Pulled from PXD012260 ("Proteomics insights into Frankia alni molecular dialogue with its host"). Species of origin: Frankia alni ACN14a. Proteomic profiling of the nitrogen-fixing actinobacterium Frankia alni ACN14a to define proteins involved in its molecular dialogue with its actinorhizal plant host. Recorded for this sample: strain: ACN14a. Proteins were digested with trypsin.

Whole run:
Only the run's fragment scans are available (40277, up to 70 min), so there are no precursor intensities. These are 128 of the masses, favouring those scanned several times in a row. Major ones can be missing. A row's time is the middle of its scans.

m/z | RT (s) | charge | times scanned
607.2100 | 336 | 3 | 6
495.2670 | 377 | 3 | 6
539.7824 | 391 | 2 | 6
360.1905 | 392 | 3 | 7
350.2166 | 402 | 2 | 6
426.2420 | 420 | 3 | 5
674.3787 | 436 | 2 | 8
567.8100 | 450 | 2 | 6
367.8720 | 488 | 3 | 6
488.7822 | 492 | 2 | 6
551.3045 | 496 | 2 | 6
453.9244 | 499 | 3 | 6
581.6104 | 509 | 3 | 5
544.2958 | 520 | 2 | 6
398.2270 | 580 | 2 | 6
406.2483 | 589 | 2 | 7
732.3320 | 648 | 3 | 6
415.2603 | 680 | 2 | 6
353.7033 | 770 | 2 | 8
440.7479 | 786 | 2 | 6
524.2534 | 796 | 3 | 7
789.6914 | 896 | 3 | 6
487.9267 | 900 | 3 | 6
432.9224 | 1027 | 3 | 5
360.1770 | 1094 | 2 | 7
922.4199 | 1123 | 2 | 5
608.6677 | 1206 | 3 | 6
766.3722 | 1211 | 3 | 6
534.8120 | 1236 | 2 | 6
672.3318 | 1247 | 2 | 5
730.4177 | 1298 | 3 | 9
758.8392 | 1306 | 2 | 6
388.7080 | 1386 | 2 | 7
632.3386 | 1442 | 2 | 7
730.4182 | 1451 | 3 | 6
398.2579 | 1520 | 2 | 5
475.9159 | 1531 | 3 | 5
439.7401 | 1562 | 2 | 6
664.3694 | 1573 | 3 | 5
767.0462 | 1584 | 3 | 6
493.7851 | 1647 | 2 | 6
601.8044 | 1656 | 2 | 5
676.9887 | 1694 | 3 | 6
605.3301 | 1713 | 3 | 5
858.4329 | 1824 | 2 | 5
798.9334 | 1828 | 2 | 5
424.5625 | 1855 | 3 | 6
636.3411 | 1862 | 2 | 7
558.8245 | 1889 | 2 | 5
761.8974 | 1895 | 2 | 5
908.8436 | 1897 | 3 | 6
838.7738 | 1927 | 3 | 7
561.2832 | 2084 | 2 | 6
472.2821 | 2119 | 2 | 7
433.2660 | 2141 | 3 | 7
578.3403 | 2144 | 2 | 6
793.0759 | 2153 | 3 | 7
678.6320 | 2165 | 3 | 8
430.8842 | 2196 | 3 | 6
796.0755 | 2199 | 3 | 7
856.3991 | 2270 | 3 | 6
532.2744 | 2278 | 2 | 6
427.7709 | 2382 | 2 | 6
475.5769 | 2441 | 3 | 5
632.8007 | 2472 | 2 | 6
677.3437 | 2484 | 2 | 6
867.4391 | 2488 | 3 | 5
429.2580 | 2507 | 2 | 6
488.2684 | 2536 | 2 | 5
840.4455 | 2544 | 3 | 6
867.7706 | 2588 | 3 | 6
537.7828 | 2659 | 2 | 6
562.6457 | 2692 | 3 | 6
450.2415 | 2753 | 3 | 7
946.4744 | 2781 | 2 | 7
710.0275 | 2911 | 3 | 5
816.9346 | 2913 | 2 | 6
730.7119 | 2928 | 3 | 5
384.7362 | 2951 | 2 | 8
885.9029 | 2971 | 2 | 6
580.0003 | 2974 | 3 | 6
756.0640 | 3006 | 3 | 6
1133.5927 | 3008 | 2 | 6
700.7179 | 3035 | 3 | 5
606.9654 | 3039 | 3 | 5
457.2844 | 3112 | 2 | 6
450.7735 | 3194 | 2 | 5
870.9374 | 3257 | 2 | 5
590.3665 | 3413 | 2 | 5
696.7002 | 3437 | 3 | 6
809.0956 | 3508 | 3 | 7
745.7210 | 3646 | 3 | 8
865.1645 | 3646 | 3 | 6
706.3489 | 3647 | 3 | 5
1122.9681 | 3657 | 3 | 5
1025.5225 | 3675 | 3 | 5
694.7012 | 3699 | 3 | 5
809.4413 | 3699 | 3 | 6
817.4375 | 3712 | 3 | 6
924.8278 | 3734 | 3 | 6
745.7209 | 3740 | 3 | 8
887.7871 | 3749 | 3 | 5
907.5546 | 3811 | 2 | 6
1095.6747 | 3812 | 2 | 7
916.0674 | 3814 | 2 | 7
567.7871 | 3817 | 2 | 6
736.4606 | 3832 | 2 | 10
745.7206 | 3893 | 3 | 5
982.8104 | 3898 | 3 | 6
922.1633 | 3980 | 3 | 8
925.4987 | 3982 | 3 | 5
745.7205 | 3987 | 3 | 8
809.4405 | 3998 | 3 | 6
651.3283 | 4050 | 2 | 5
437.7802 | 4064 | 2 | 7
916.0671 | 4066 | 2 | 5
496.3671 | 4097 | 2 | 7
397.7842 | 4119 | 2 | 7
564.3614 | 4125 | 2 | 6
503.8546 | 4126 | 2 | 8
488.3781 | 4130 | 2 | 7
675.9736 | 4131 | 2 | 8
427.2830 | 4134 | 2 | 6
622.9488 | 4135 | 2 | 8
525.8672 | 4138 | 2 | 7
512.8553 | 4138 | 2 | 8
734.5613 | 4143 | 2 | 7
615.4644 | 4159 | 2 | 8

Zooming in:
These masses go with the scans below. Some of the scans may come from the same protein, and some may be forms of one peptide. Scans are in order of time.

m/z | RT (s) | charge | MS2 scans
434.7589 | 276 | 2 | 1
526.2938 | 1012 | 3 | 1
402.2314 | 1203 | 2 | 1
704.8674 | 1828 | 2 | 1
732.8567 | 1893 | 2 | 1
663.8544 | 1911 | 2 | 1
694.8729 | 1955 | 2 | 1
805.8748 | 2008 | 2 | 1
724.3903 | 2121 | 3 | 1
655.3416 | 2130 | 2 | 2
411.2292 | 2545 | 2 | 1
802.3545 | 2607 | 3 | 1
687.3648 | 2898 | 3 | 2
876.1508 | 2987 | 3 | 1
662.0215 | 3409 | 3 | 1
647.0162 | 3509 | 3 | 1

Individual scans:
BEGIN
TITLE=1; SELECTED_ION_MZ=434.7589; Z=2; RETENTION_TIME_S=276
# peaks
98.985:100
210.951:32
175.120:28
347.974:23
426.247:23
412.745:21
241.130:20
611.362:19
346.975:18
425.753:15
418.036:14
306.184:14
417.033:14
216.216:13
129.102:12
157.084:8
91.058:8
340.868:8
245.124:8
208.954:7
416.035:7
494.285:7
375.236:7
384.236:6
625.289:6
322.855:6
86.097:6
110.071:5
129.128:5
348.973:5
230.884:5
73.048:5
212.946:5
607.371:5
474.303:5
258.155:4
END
Annotated peaks:
86.097	imm L/I
110.071	imm H
175.120	y1
241.130	b2-NH3
245.124	y2-NH3
258.155	b2
306.184	y5++
375.236	y3
384.236	y6++
425.753	precursor-H2O++
426.247	precursor-NH3++
474.303	y4
494.285	b4
607.371	b5
611.362	y5
First choice: TRHVISR
Chance of being right: 99%
Close rivals: nothing close
Protein: NAD(P)(+) transhydrogenase (Si-specific) (sthA, Q0RCP8)

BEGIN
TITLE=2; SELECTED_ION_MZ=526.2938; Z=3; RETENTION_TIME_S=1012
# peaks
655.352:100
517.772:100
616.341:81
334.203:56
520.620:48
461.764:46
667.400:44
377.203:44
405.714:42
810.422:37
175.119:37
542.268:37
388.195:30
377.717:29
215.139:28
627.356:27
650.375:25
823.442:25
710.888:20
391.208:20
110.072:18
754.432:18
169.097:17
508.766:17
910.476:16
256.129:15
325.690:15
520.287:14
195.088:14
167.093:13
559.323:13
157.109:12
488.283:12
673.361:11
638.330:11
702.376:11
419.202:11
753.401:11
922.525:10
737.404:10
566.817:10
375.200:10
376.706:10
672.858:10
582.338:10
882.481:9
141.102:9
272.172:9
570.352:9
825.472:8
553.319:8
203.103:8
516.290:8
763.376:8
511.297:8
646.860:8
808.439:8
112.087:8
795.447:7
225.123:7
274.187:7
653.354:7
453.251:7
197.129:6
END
Annotated peaks:
112.087	imm R-NH3
141.102	int(PA-CO)
157.109	y1-H2O
169.097	int(PA)
175.119	y1
256.129	int(PAS)
272.172	y2
325.690	y6-NH3++
334.203	y6++
376.706	b7++
377.717	y7++
453.251	y9-NH3++
461.764	y9++
520.287	precursor-H2O+++
520.620	precursor-NH3+++
542.268	b5
553.319	y5-NH3
570.352	y5
582.338	y12++
627.356	a6
638.330	b6-NH3
646.860	y13++
650.375	y6-NH3
653.354	b13++
655.352	b6
667.400	y6
702.376	y14-NH3++
710.888	y14++
737.404	y7-NH3
754.432	y7
795.447	a8
808.439	y8-NH3
823.442	b8
825.472	y8
882.481	a9
910.476	b9
922.525	y9
First choice: RQEAGLPASPAARPR
Chance of being right: 99%
Close rivals: nothing close
Protein: carbonic anhydrase (FRAAL1222, Q0RRD7)
Likely also present: EIGHGALAER [z=2] - y3 375.200, y4 488.283, y5 559.323, y6 616.341, y7 753.401, y8 810.422

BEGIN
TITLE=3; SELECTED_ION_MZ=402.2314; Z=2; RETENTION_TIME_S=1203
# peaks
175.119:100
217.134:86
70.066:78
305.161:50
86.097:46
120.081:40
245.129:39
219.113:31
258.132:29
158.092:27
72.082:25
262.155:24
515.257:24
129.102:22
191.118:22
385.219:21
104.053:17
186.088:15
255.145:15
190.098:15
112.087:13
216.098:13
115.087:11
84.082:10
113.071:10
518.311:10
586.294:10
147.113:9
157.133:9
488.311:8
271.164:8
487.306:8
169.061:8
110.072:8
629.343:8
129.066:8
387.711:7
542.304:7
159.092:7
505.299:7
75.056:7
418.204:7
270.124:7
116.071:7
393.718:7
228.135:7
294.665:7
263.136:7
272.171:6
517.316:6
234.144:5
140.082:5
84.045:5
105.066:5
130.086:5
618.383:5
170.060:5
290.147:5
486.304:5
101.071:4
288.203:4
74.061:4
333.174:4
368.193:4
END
Annotated peaks: no assignments
First choice: no peptide assigned

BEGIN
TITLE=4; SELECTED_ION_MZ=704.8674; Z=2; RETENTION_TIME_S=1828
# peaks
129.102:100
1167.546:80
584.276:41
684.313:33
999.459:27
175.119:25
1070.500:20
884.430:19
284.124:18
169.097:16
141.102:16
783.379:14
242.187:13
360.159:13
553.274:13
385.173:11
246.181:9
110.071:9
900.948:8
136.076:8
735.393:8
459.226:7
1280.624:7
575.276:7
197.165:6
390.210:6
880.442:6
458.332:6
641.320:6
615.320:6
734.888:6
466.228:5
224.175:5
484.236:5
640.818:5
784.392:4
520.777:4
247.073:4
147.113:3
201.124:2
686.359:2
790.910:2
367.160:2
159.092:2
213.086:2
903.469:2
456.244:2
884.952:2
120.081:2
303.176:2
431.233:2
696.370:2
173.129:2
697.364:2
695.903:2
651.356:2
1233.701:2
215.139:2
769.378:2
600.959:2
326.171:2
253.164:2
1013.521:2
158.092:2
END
Annotated peaks:
136.076	imm Y
141.102	int(PA-CO)
158.092	y1-NH3
169.097	int(PA)
173.129	int(TV-CO)
175.119	y1
201.124	int(TV)
224.175	b2-H2O
242.187	b2
284.124	int(PAD)
303.176	y3
385.173	int(PADT)
390.210	y4
553.274	y5
575.276	y11-H2O++
584.276	y11++
640.818	y12++
641.320	y12++ isotope
684.313	y6
783.379	y7
884.430	y8
999.459	y9
1070.500	y10
1167.546	y11
1280.624	y12
First choice: KLPADTVMYSAGR
Chance of being right: 99%
Close rivals: nothing close
Protein: NAD(P)(+) transhydrogenase (Si-specific) (sthA, Q0RCP8)

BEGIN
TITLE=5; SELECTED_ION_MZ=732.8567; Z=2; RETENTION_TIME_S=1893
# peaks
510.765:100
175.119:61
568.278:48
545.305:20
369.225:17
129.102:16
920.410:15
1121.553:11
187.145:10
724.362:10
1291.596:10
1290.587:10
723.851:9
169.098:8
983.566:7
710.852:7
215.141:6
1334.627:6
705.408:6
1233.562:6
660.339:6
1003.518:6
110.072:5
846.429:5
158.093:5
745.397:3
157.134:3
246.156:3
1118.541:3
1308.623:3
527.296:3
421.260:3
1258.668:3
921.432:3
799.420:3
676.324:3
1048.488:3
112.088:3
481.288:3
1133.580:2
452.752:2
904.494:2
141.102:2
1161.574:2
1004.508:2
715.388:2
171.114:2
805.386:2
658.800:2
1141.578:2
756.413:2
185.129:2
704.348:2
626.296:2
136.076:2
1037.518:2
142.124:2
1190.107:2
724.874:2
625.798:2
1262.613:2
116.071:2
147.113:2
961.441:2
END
Annotated peaks:
112.088	imm R-NH3
158.093	y1-NH3
175.119	y1
187.145	a2
215.141	b2
510.765	y8++
527.296	y4-H2O
545.305	y4
568.278	y9++
625.798	y10++
626.296	y10++ isotope
660.339	y5
676.324	y11++
723.851	precursor-H2O++
799.420	y6-NH3
805.386	b7
920.410	b8
1048.488	b9
1118.541	y9-NH3
1161.574	b10
1233.562	y10-NH3
1262.613	a11
1290.587	b11
1291.596	b11 isotope
First choice: ITDDGFRDQLER
Chance of being right: 99%
Close rivals: nothing close
Protein: carbonic anhydrase (FRAAL1222, Q0RRD7)

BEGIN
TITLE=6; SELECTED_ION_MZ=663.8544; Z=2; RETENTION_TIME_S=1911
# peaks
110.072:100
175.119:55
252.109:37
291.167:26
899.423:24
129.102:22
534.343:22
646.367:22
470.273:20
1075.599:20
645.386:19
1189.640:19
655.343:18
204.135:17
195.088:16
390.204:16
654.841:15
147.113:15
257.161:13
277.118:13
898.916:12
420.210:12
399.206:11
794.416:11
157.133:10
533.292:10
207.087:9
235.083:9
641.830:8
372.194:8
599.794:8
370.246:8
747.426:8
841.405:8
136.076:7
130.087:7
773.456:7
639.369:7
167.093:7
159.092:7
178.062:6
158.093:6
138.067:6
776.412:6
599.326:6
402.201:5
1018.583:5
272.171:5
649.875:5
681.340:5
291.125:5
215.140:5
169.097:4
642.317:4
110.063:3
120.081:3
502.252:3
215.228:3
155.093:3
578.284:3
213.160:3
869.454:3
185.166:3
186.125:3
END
Annotated peaks:
110.072	imm H
129.102	y1-H2O
130.087	y1-NH3
147.113	y1
186.125	y2-H2O
204.135	y2
215.140	int(TL)
235.083	b2-NH3
252.109	b2
291.167	y3
402.201	y4-H2O
420.210	y4
533.292	y5
654.841	precursor-H2O++
655.343	precursor-NH3++
681.340	b7
747.426	y7
776.412	b8-H2O
794.416	b8
1018.583	y10
1075.599	y11
1189.640	y12
First choice: HNGGTLTLLESGK
Chance of being right: 99%
Close rivals: nothing close
Protein: NAD(P)(+) transhydrogenase (Si-specific) (sthA, Q0RCP8)

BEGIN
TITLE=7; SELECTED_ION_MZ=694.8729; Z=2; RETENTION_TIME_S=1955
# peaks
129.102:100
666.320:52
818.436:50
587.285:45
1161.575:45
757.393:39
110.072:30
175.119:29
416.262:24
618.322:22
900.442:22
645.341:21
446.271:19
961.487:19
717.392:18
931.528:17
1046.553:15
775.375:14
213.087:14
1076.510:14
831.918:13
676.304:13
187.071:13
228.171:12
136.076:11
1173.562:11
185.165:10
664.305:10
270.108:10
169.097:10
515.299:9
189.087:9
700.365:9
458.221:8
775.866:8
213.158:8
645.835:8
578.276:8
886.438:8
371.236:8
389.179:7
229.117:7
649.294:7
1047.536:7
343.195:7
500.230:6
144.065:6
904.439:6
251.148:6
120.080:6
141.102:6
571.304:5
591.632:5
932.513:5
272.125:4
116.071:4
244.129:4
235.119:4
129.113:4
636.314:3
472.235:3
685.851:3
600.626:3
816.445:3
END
Annotated peaks:
129.113	imm R
175.119	y1
228.171	b2
272.125	int(VGD)
343.195	b3
446.271	y4
458.221	b4
472.235	b9++
571.304	b5
618.322	y6
645.341	y12++
700.365	y7-NH3
717.392	y7
818.436	y8
931.528	y9
1046.553	y10
1161.575	y11
First choice: VKDDITVGDLSAR
Chance of being right: 99%
Close rivals: nothing close
Protein: NAD(P)(+) transhydrogenase (Si-specific) (sthA, Q0RCP8)
Likely also present: DTPDGFGGQGSPVR [z=2] - y8 757.393, y10 961.487, y11 1076.510, y12 1173.562

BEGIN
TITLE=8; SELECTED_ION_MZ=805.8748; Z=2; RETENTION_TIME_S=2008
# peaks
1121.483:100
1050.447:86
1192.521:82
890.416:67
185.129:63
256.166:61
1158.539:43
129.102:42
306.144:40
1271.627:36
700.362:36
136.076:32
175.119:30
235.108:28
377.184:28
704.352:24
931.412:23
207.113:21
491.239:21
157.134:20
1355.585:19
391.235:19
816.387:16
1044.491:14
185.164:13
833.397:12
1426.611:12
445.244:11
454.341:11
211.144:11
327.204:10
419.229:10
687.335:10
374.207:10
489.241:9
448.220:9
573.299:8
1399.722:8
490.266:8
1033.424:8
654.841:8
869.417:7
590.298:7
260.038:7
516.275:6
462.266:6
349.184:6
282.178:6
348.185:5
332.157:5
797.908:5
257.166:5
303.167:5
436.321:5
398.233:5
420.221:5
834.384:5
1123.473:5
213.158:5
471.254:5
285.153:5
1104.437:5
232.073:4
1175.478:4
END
Annotated peaks:
136.076	imm Y
157.134	a2
175.119	y1
185.129	b2
207.113	int(AY-CO)
235.108	int(AY)
256.166	b3
306.144	int(AAY)
377.184	int(AAYA)
391.235	a4
419.229	b4
490.266	b5
491.239	y4
704.352	y6
833.397	y7
890.416	y8
1033.424	y9-NH3
1050.447	y9
1121.483	y10
1192.521	y11
1355.585	y12
1426.611	y13
First choice: LAAYAAC[Carbamidomethyl]GENVNAMR
Chance of being right: 99%
Close rivals: nothing close
Protein: NAD(P)(+) transhydrogenase (Si-specific) (sthA, Q0RCP8)
Likely also present: IVKLNIDENPETAR [z=2] - b2 213.158, b4 454.341, y5 573.299, y7 816.387, y8 931.412, y9 1044.491, y10 1158.539, y11 1271.627, y12 1399.722

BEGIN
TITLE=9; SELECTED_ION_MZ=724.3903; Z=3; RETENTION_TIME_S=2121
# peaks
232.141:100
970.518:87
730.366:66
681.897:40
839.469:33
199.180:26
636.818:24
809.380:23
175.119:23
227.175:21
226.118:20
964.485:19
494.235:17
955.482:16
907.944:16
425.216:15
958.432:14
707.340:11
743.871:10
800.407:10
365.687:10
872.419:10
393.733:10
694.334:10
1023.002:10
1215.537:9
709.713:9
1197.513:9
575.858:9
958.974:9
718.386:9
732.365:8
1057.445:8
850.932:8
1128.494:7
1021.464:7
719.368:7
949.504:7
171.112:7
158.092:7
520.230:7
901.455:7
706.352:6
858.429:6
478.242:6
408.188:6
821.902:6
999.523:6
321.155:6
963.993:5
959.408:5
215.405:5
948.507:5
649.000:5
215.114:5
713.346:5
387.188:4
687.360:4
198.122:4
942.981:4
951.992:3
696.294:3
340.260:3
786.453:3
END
Annotated peaks:
158.092	y1-NH3
175.119	y1
199.180	a2
215.114	y2-NH3
227.175	b2
232.141	y2
340.260	b3
494.235	y4
575.858	b11++
649.000	y18+++
681.897	b13++
718.386	precursor-H2O+++
809.380	y7
821.902	y15-NH3++
839.469	b16++
872.419	y16-NH3++
907.944	y17-NH3++
963.993	y18-H2O++
964.485	y18-NH3++
970.518	b18++
1021.464	y9
First choice: IIIATGTRPARPDTVDFDGR
Chance of being right: 90%
Close rivals: nothing close
Protein: NAD(P)(+) transhydrogenase (Si-specific) (sthA, Q0RCP8)
Likely also present: VAESGDHFDVASPQPLC[Carbamidomethyl]GQR [z=3] - b2 171.112, b4 387.188, y4 520.230, b7 696.294, y6 730.366, y7 858.429, y8 955.482, b11 1128.494, b12 1215.537

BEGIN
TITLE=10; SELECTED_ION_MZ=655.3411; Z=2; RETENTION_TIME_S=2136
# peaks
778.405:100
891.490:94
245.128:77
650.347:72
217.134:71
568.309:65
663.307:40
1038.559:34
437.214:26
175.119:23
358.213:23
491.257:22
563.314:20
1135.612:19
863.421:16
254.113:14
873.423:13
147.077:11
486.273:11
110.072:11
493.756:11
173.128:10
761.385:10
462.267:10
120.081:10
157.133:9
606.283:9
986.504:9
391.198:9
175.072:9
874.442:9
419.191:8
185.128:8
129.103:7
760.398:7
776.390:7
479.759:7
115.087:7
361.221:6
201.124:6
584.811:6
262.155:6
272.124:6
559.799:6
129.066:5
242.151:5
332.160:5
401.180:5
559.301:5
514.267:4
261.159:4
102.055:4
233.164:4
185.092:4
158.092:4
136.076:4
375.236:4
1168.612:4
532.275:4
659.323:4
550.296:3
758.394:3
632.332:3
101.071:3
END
Annotated peaks:
101.071	imm Q
120.081	imm F
147.077	a2
158.092	y1-NH3
175.072	b2
175.119	y1
185.092	int(SP)
217.134	int(PF-CO)
233.164	int(FL-CO)
242.151	int(LQ)
245.128	int(PF)
254.113	b3-H2O
261.159	int(FL)
272.124	b3
332.160	int(SPF)
358.213	int(PFL)
361.221	y3
391.198	a4
401.180	b4-H2O
419.191	b4
462.267	y4
486.273	int(PFLQ)
514.267	b5-H2O
532.275	b5
559.301	y10-H2O++
559.799	y10-NH3++
563.314	y5
568.309	y10++
632.332	y6-H2O
650.347	y6
760.398	y7-H2O
761.385	y7-NH3
778.405	y7
891.490	y8
1038.559	y9
1135.612	y10
First choice: SSPFLQSTTSVR
Chance of being right: 99%
Close rivals: nothing close
Protein: carbonic anhydrase (FRAAL1222, Q0RRD7)

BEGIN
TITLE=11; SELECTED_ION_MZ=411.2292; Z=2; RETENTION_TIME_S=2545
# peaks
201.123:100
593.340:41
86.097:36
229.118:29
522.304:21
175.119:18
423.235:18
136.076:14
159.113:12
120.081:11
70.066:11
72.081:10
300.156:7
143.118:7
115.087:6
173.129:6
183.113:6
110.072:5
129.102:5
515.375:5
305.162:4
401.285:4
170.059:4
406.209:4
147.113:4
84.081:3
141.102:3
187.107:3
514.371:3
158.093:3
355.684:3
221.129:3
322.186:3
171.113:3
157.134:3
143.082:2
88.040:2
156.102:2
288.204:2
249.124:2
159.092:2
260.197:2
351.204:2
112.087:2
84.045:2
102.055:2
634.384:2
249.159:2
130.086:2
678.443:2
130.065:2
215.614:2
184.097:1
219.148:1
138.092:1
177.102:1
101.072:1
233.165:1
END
Annotated peaks:
72.081	imm V
86.097	imm L/I
88.040	a1
112.087	imm R-NH3
120.081	imm F
143.118	int(AV-CO)
158.093	y1-NH3
171.113	int(AV)
175.119	y1
201.123	a2
221.129	int(TF-CO)
229.118	b2
249.124	int(TF)
300.156	b3
305.162	y2-NH3
322.186	y2
406.209	y3-NH3
423.235	y3
522.304	y4
593.340	y5
First choice: DLAVTFR
Chance of being right: 99%
Close rivals: nothing close
Protein: NAD(P)(+) transhydrogenase (Si-specific) (sthA, Q0RCP8)

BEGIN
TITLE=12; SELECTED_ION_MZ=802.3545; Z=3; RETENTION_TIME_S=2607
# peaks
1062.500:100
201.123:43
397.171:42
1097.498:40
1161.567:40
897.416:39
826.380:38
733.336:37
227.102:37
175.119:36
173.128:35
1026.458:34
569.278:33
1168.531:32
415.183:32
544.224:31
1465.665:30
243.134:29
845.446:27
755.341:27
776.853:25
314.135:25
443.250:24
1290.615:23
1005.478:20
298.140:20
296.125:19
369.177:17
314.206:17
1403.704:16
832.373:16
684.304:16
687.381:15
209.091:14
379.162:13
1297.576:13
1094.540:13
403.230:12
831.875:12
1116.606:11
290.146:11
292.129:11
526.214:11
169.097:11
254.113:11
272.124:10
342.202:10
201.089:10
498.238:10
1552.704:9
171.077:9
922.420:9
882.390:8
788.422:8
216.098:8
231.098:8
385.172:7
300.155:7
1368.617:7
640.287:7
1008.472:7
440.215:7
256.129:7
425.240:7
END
Annotated peaks:
169.097	int(PA)
175.119	y1
201.089	int(AE)
216.098	int(QS)
227.102	b2-H2O
231.098	int(TE)
254.113	int(AEA-H2O)
256.129	int(SPA)
272.124	int(AEA)
290.146	y2
292.129	int(YQ)
298.140	int(PAE)
314.135	b3-H2O
369.177	int(PAEA)
379.162	int(YQS)
385.172	int(SPAE)
415.183	b4-H2O
440.215	int(PAEAA)
498.238	y4
544.224	b5-H2O
569.278	y5
640.287	y13-H2O++
684.304	y6
733.336	y15++
755.341	y7
776.853	y16++
826.380	y8
831.875	y17-H2O++
832.373	y17-NH3++
897.416	y9
922.420	y18++
1026.458	y10
1097.498	y11
1168.531	y12
1297.576	y13
1368.617	y14
1465.665	y15
1552.704	y16
First choice: [Acetyl]-TTSTEYQSPAEAAEAAADAHADR
Chance of being right: 99%
Close rivals: nothing close
Protein: carbonic anhydrase (FRAAL1222, Q0RRD7)
Likely also present: TVLEVGC[Carbamidomethyl]GTGQVLDR [z=2] - b2 201.123, b3 314.206, y3 403.230, b4 443.250, y6 687.381, y7 788.422, y8 845.446, y9 1005.478, y10 1062.500, y11 1161.567, y12 1290.615

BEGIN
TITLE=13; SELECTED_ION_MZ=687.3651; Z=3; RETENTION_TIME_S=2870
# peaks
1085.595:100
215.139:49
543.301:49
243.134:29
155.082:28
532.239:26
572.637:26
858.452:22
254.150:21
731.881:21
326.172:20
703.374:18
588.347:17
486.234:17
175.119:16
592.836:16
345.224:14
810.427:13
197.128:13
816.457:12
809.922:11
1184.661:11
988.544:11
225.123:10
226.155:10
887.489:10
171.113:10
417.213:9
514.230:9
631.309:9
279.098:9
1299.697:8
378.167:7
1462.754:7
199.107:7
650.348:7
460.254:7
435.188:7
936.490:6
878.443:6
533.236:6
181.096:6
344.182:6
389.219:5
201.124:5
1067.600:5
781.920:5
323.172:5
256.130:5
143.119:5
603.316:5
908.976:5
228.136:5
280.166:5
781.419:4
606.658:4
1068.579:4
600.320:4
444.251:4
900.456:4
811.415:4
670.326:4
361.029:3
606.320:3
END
Annotated peaks: no assignments
First choice: unassigned
Some peaks fit a peptide that may have been co-isolated: ELTPGVYDVPTAIDKDVAR [z=3] - y1 175.119, b2 243.134, b3 344.182, y3 345.224, y4 460.254, y5 588.347, y6 703.374, y7 816.457, y8 887.489, y9 988.544, y10 1085.595, y11 1184.661, y12 1299.697, y13 1462.754

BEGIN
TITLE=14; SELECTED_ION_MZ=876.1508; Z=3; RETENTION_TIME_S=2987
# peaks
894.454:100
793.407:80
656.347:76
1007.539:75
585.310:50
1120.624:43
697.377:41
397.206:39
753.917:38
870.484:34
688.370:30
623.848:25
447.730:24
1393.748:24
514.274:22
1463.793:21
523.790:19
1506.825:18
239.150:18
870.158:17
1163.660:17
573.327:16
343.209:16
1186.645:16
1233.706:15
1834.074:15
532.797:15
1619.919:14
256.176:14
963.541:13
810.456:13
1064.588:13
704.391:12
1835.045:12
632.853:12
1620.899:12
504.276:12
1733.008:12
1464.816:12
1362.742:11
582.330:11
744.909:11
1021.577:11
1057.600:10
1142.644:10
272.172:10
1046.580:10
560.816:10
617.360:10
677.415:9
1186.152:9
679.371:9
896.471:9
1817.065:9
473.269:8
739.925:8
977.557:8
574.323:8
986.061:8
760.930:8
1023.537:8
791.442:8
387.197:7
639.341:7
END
Annotated peaks:
239.150	b2-NH3
256.176	b2
343.209	y3
397.206	y8++
447.730	y9++
473.269	b11-H2O++
504.276	y10++
514.274	y5
523.790	b12-H2O++
532.797	b12++
560.816	y11++
573.327	b13-H2O++
582.330	b13++
585.310	y6
617.360	y12++
623.848	b14-H2O++
632.853	b14++
656.347	y7
677.415	b7
688.370	b15-H2O++
697.377	b15++
744.909	b16-H2O++
753.917	b16++
791.442	b9
793.407	y8
810.456	b17++
870.158	precursor-H2O+++
870.484	precursor-NH3+++
894.454	y9
963.541	b11
977.557	b20-NH3++
986.061	b20++
1007.539	y10
1021.577	b21++
1046.580	b12-H2O
1064.588	b12
1120.624	y11
1163.660	b13
1186.152	y25++
1186.645	y25++ isotope
1233.706	y12
1362.742	y13
1393.748	b15
1463.793	y14
1506.825	b16
1619.919	b17
1733.008	b18
First choice: VRPAGPVGGTATVTELLLTHAAGNPAR
Chance of being right: 99%
Close rivals: nothing close
Protein: carbonic anhydrase (FRAAL1222, Q0RRD7)

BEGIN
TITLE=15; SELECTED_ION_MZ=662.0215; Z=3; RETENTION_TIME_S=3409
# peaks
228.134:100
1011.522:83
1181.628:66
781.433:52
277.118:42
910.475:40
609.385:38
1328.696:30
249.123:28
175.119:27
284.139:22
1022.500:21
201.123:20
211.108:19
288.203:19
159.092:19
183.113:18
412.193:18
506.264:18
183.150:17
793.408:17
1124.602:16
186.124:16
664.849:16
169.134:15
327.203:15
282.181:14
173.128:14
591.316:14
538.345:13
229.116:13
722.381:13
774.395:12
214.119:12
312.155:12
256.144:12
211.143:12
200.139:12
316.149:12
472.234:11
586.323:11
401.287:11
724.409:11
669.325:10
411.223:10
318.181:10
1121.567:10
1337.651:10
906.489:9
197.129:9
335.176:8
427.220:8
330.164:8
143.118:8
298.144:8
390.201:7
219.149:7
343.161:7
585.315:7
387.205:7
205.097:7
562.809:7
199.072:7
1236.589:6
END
Annotated peaks:
173.128	int(SL-CO)
175.119	y1
183.113	int(SL-H2O)
186.124	int(NV-CO)
200.139	a2
201.123	int(SL)
205.097	int(FG)
211.108	b2-NH3
214.119	int(NV)
228.134	b2
229.116	int(VE)
288.203	y2
312.155	int(ESL-H2O)
316.149	int(VES)
318.181	int(LFG)
327.203	b3
330.164	int(ESL)
343.161	int(NVE)
401.287	y3
506.264	y9++
538.345	y4
562.809	y10++
591.316	y11++
609.385	y5
664.849	y12++
724.409	y6
781.433	y7
910.475	y8
1011.522	y9
1124.602	y10
1181.628	y11
1328.696	y12
First choice: INVESLFGLTEGDAHILR
Chance of being right: 99%
Close rivals: nothing close
Protein: carbonic anhydrase (FRAAL1222, Q0RRD7)

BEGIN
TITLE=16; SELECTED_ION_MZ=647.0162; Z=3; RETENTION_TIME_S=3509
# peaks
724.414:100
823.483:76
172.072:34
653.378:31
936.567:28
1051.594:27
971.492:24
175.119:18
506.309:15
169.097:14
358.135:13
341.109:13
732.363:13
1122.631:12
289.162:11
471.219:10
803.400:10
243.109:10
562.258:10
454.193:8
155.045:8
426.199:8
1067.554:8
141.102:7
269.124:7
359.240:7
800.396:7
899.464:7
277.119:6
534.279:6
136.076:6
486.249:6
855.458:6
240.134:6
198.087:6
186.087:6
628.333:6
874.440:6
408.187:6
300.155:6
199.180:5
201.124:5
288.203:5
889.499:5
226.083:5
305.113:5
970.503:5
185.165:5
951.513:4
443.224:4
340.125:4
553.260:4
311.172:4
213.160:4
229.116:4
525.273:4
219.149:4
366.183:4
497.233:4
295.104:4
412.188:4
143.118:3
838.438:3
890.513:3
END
Annotated peaks:
175.119	y1
186.087	b2
289.162	y2
486.249	y10++
497.233	b5-H2O
534.279	y11-NH3++
562.258	y5
628.333	b6
732.363	y7
803.400	y8
838.438	b8-NH3
855.458	b8
874.440	y9
951.513	b9-NH3
971.492	y10
1067.554	y11-NH3
First choice: QGLTDILNLPAAGLSADNR
Chance of being right: 99%
Close rivals: nothing close
Protein: NAD(P)(+) transhydrogenase (Si-specific) (sthA, Q0RCP8)

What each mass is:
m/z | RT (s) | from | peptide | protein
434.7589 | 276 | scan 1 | TRHVISR | sthA
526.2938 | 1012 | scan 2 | RQEAGLPASPAARPR | carbonic anhydrase (Q0RRD7)
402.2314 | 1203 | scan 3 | unknown | -
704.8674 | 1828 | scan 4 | KLPADTVMYSAGR | sthA
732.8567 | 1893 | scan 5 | ITDDGFRDQLER | carbonic anhydrase (Q0RRD7)
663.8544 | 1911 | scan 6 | HNGGTLTLLESGK | sthA
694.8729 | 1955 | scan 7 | VKDDITVGDLSAR | sthA
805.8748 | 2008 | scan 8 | LAAYAAC[Carbamidomethyl]GENVNAMR | sthA
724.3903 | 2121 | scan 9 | IIIATGTRPARPDTVDFDGR | sthA
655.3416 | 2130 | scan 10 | SSPFLQSTTSVR | carbonic anhydrase (Q0RRD7)
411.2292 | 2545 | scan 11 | DLAVTFR | sthA
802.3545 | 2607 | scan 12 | [Acetyl]-TTSTEYQSPAEAAEAAADAHADR | carbonic anhydrase (Q0RRD7)
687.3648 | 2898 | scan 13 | unknown | -
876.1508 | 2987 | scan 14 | VRPAGPVGGTATVTELLLTHAAGNPAR | carbonic anhydrase (Q0RRD7)
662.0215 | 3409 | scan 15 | INVESLFGLTEGDAHILR | carbonic anhydrase (Q0RRD7)
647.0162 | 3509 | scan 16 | QGLTDILNLPAAGLSADNR | sthA

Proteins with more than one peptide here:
- Scans 1, 4, 6, 7, 8, 9, 11 and 16: 8 peptides of NAD(P)(+) transhydrogenase (Si-specific) (sthA, Q0RCP8). These scans cover residues 119-138, 185-204, 272-278, 289-333 and 371-385 of its 513 residues.
- Scans 2, 5, 10, 12, 14 and 15: 6 peptides of carbonic anhydrase (FRAAL1222, Q0RRD7). These scans cover residues 2-66, 79-96, 135-146 and 175-186 of its 202 residues.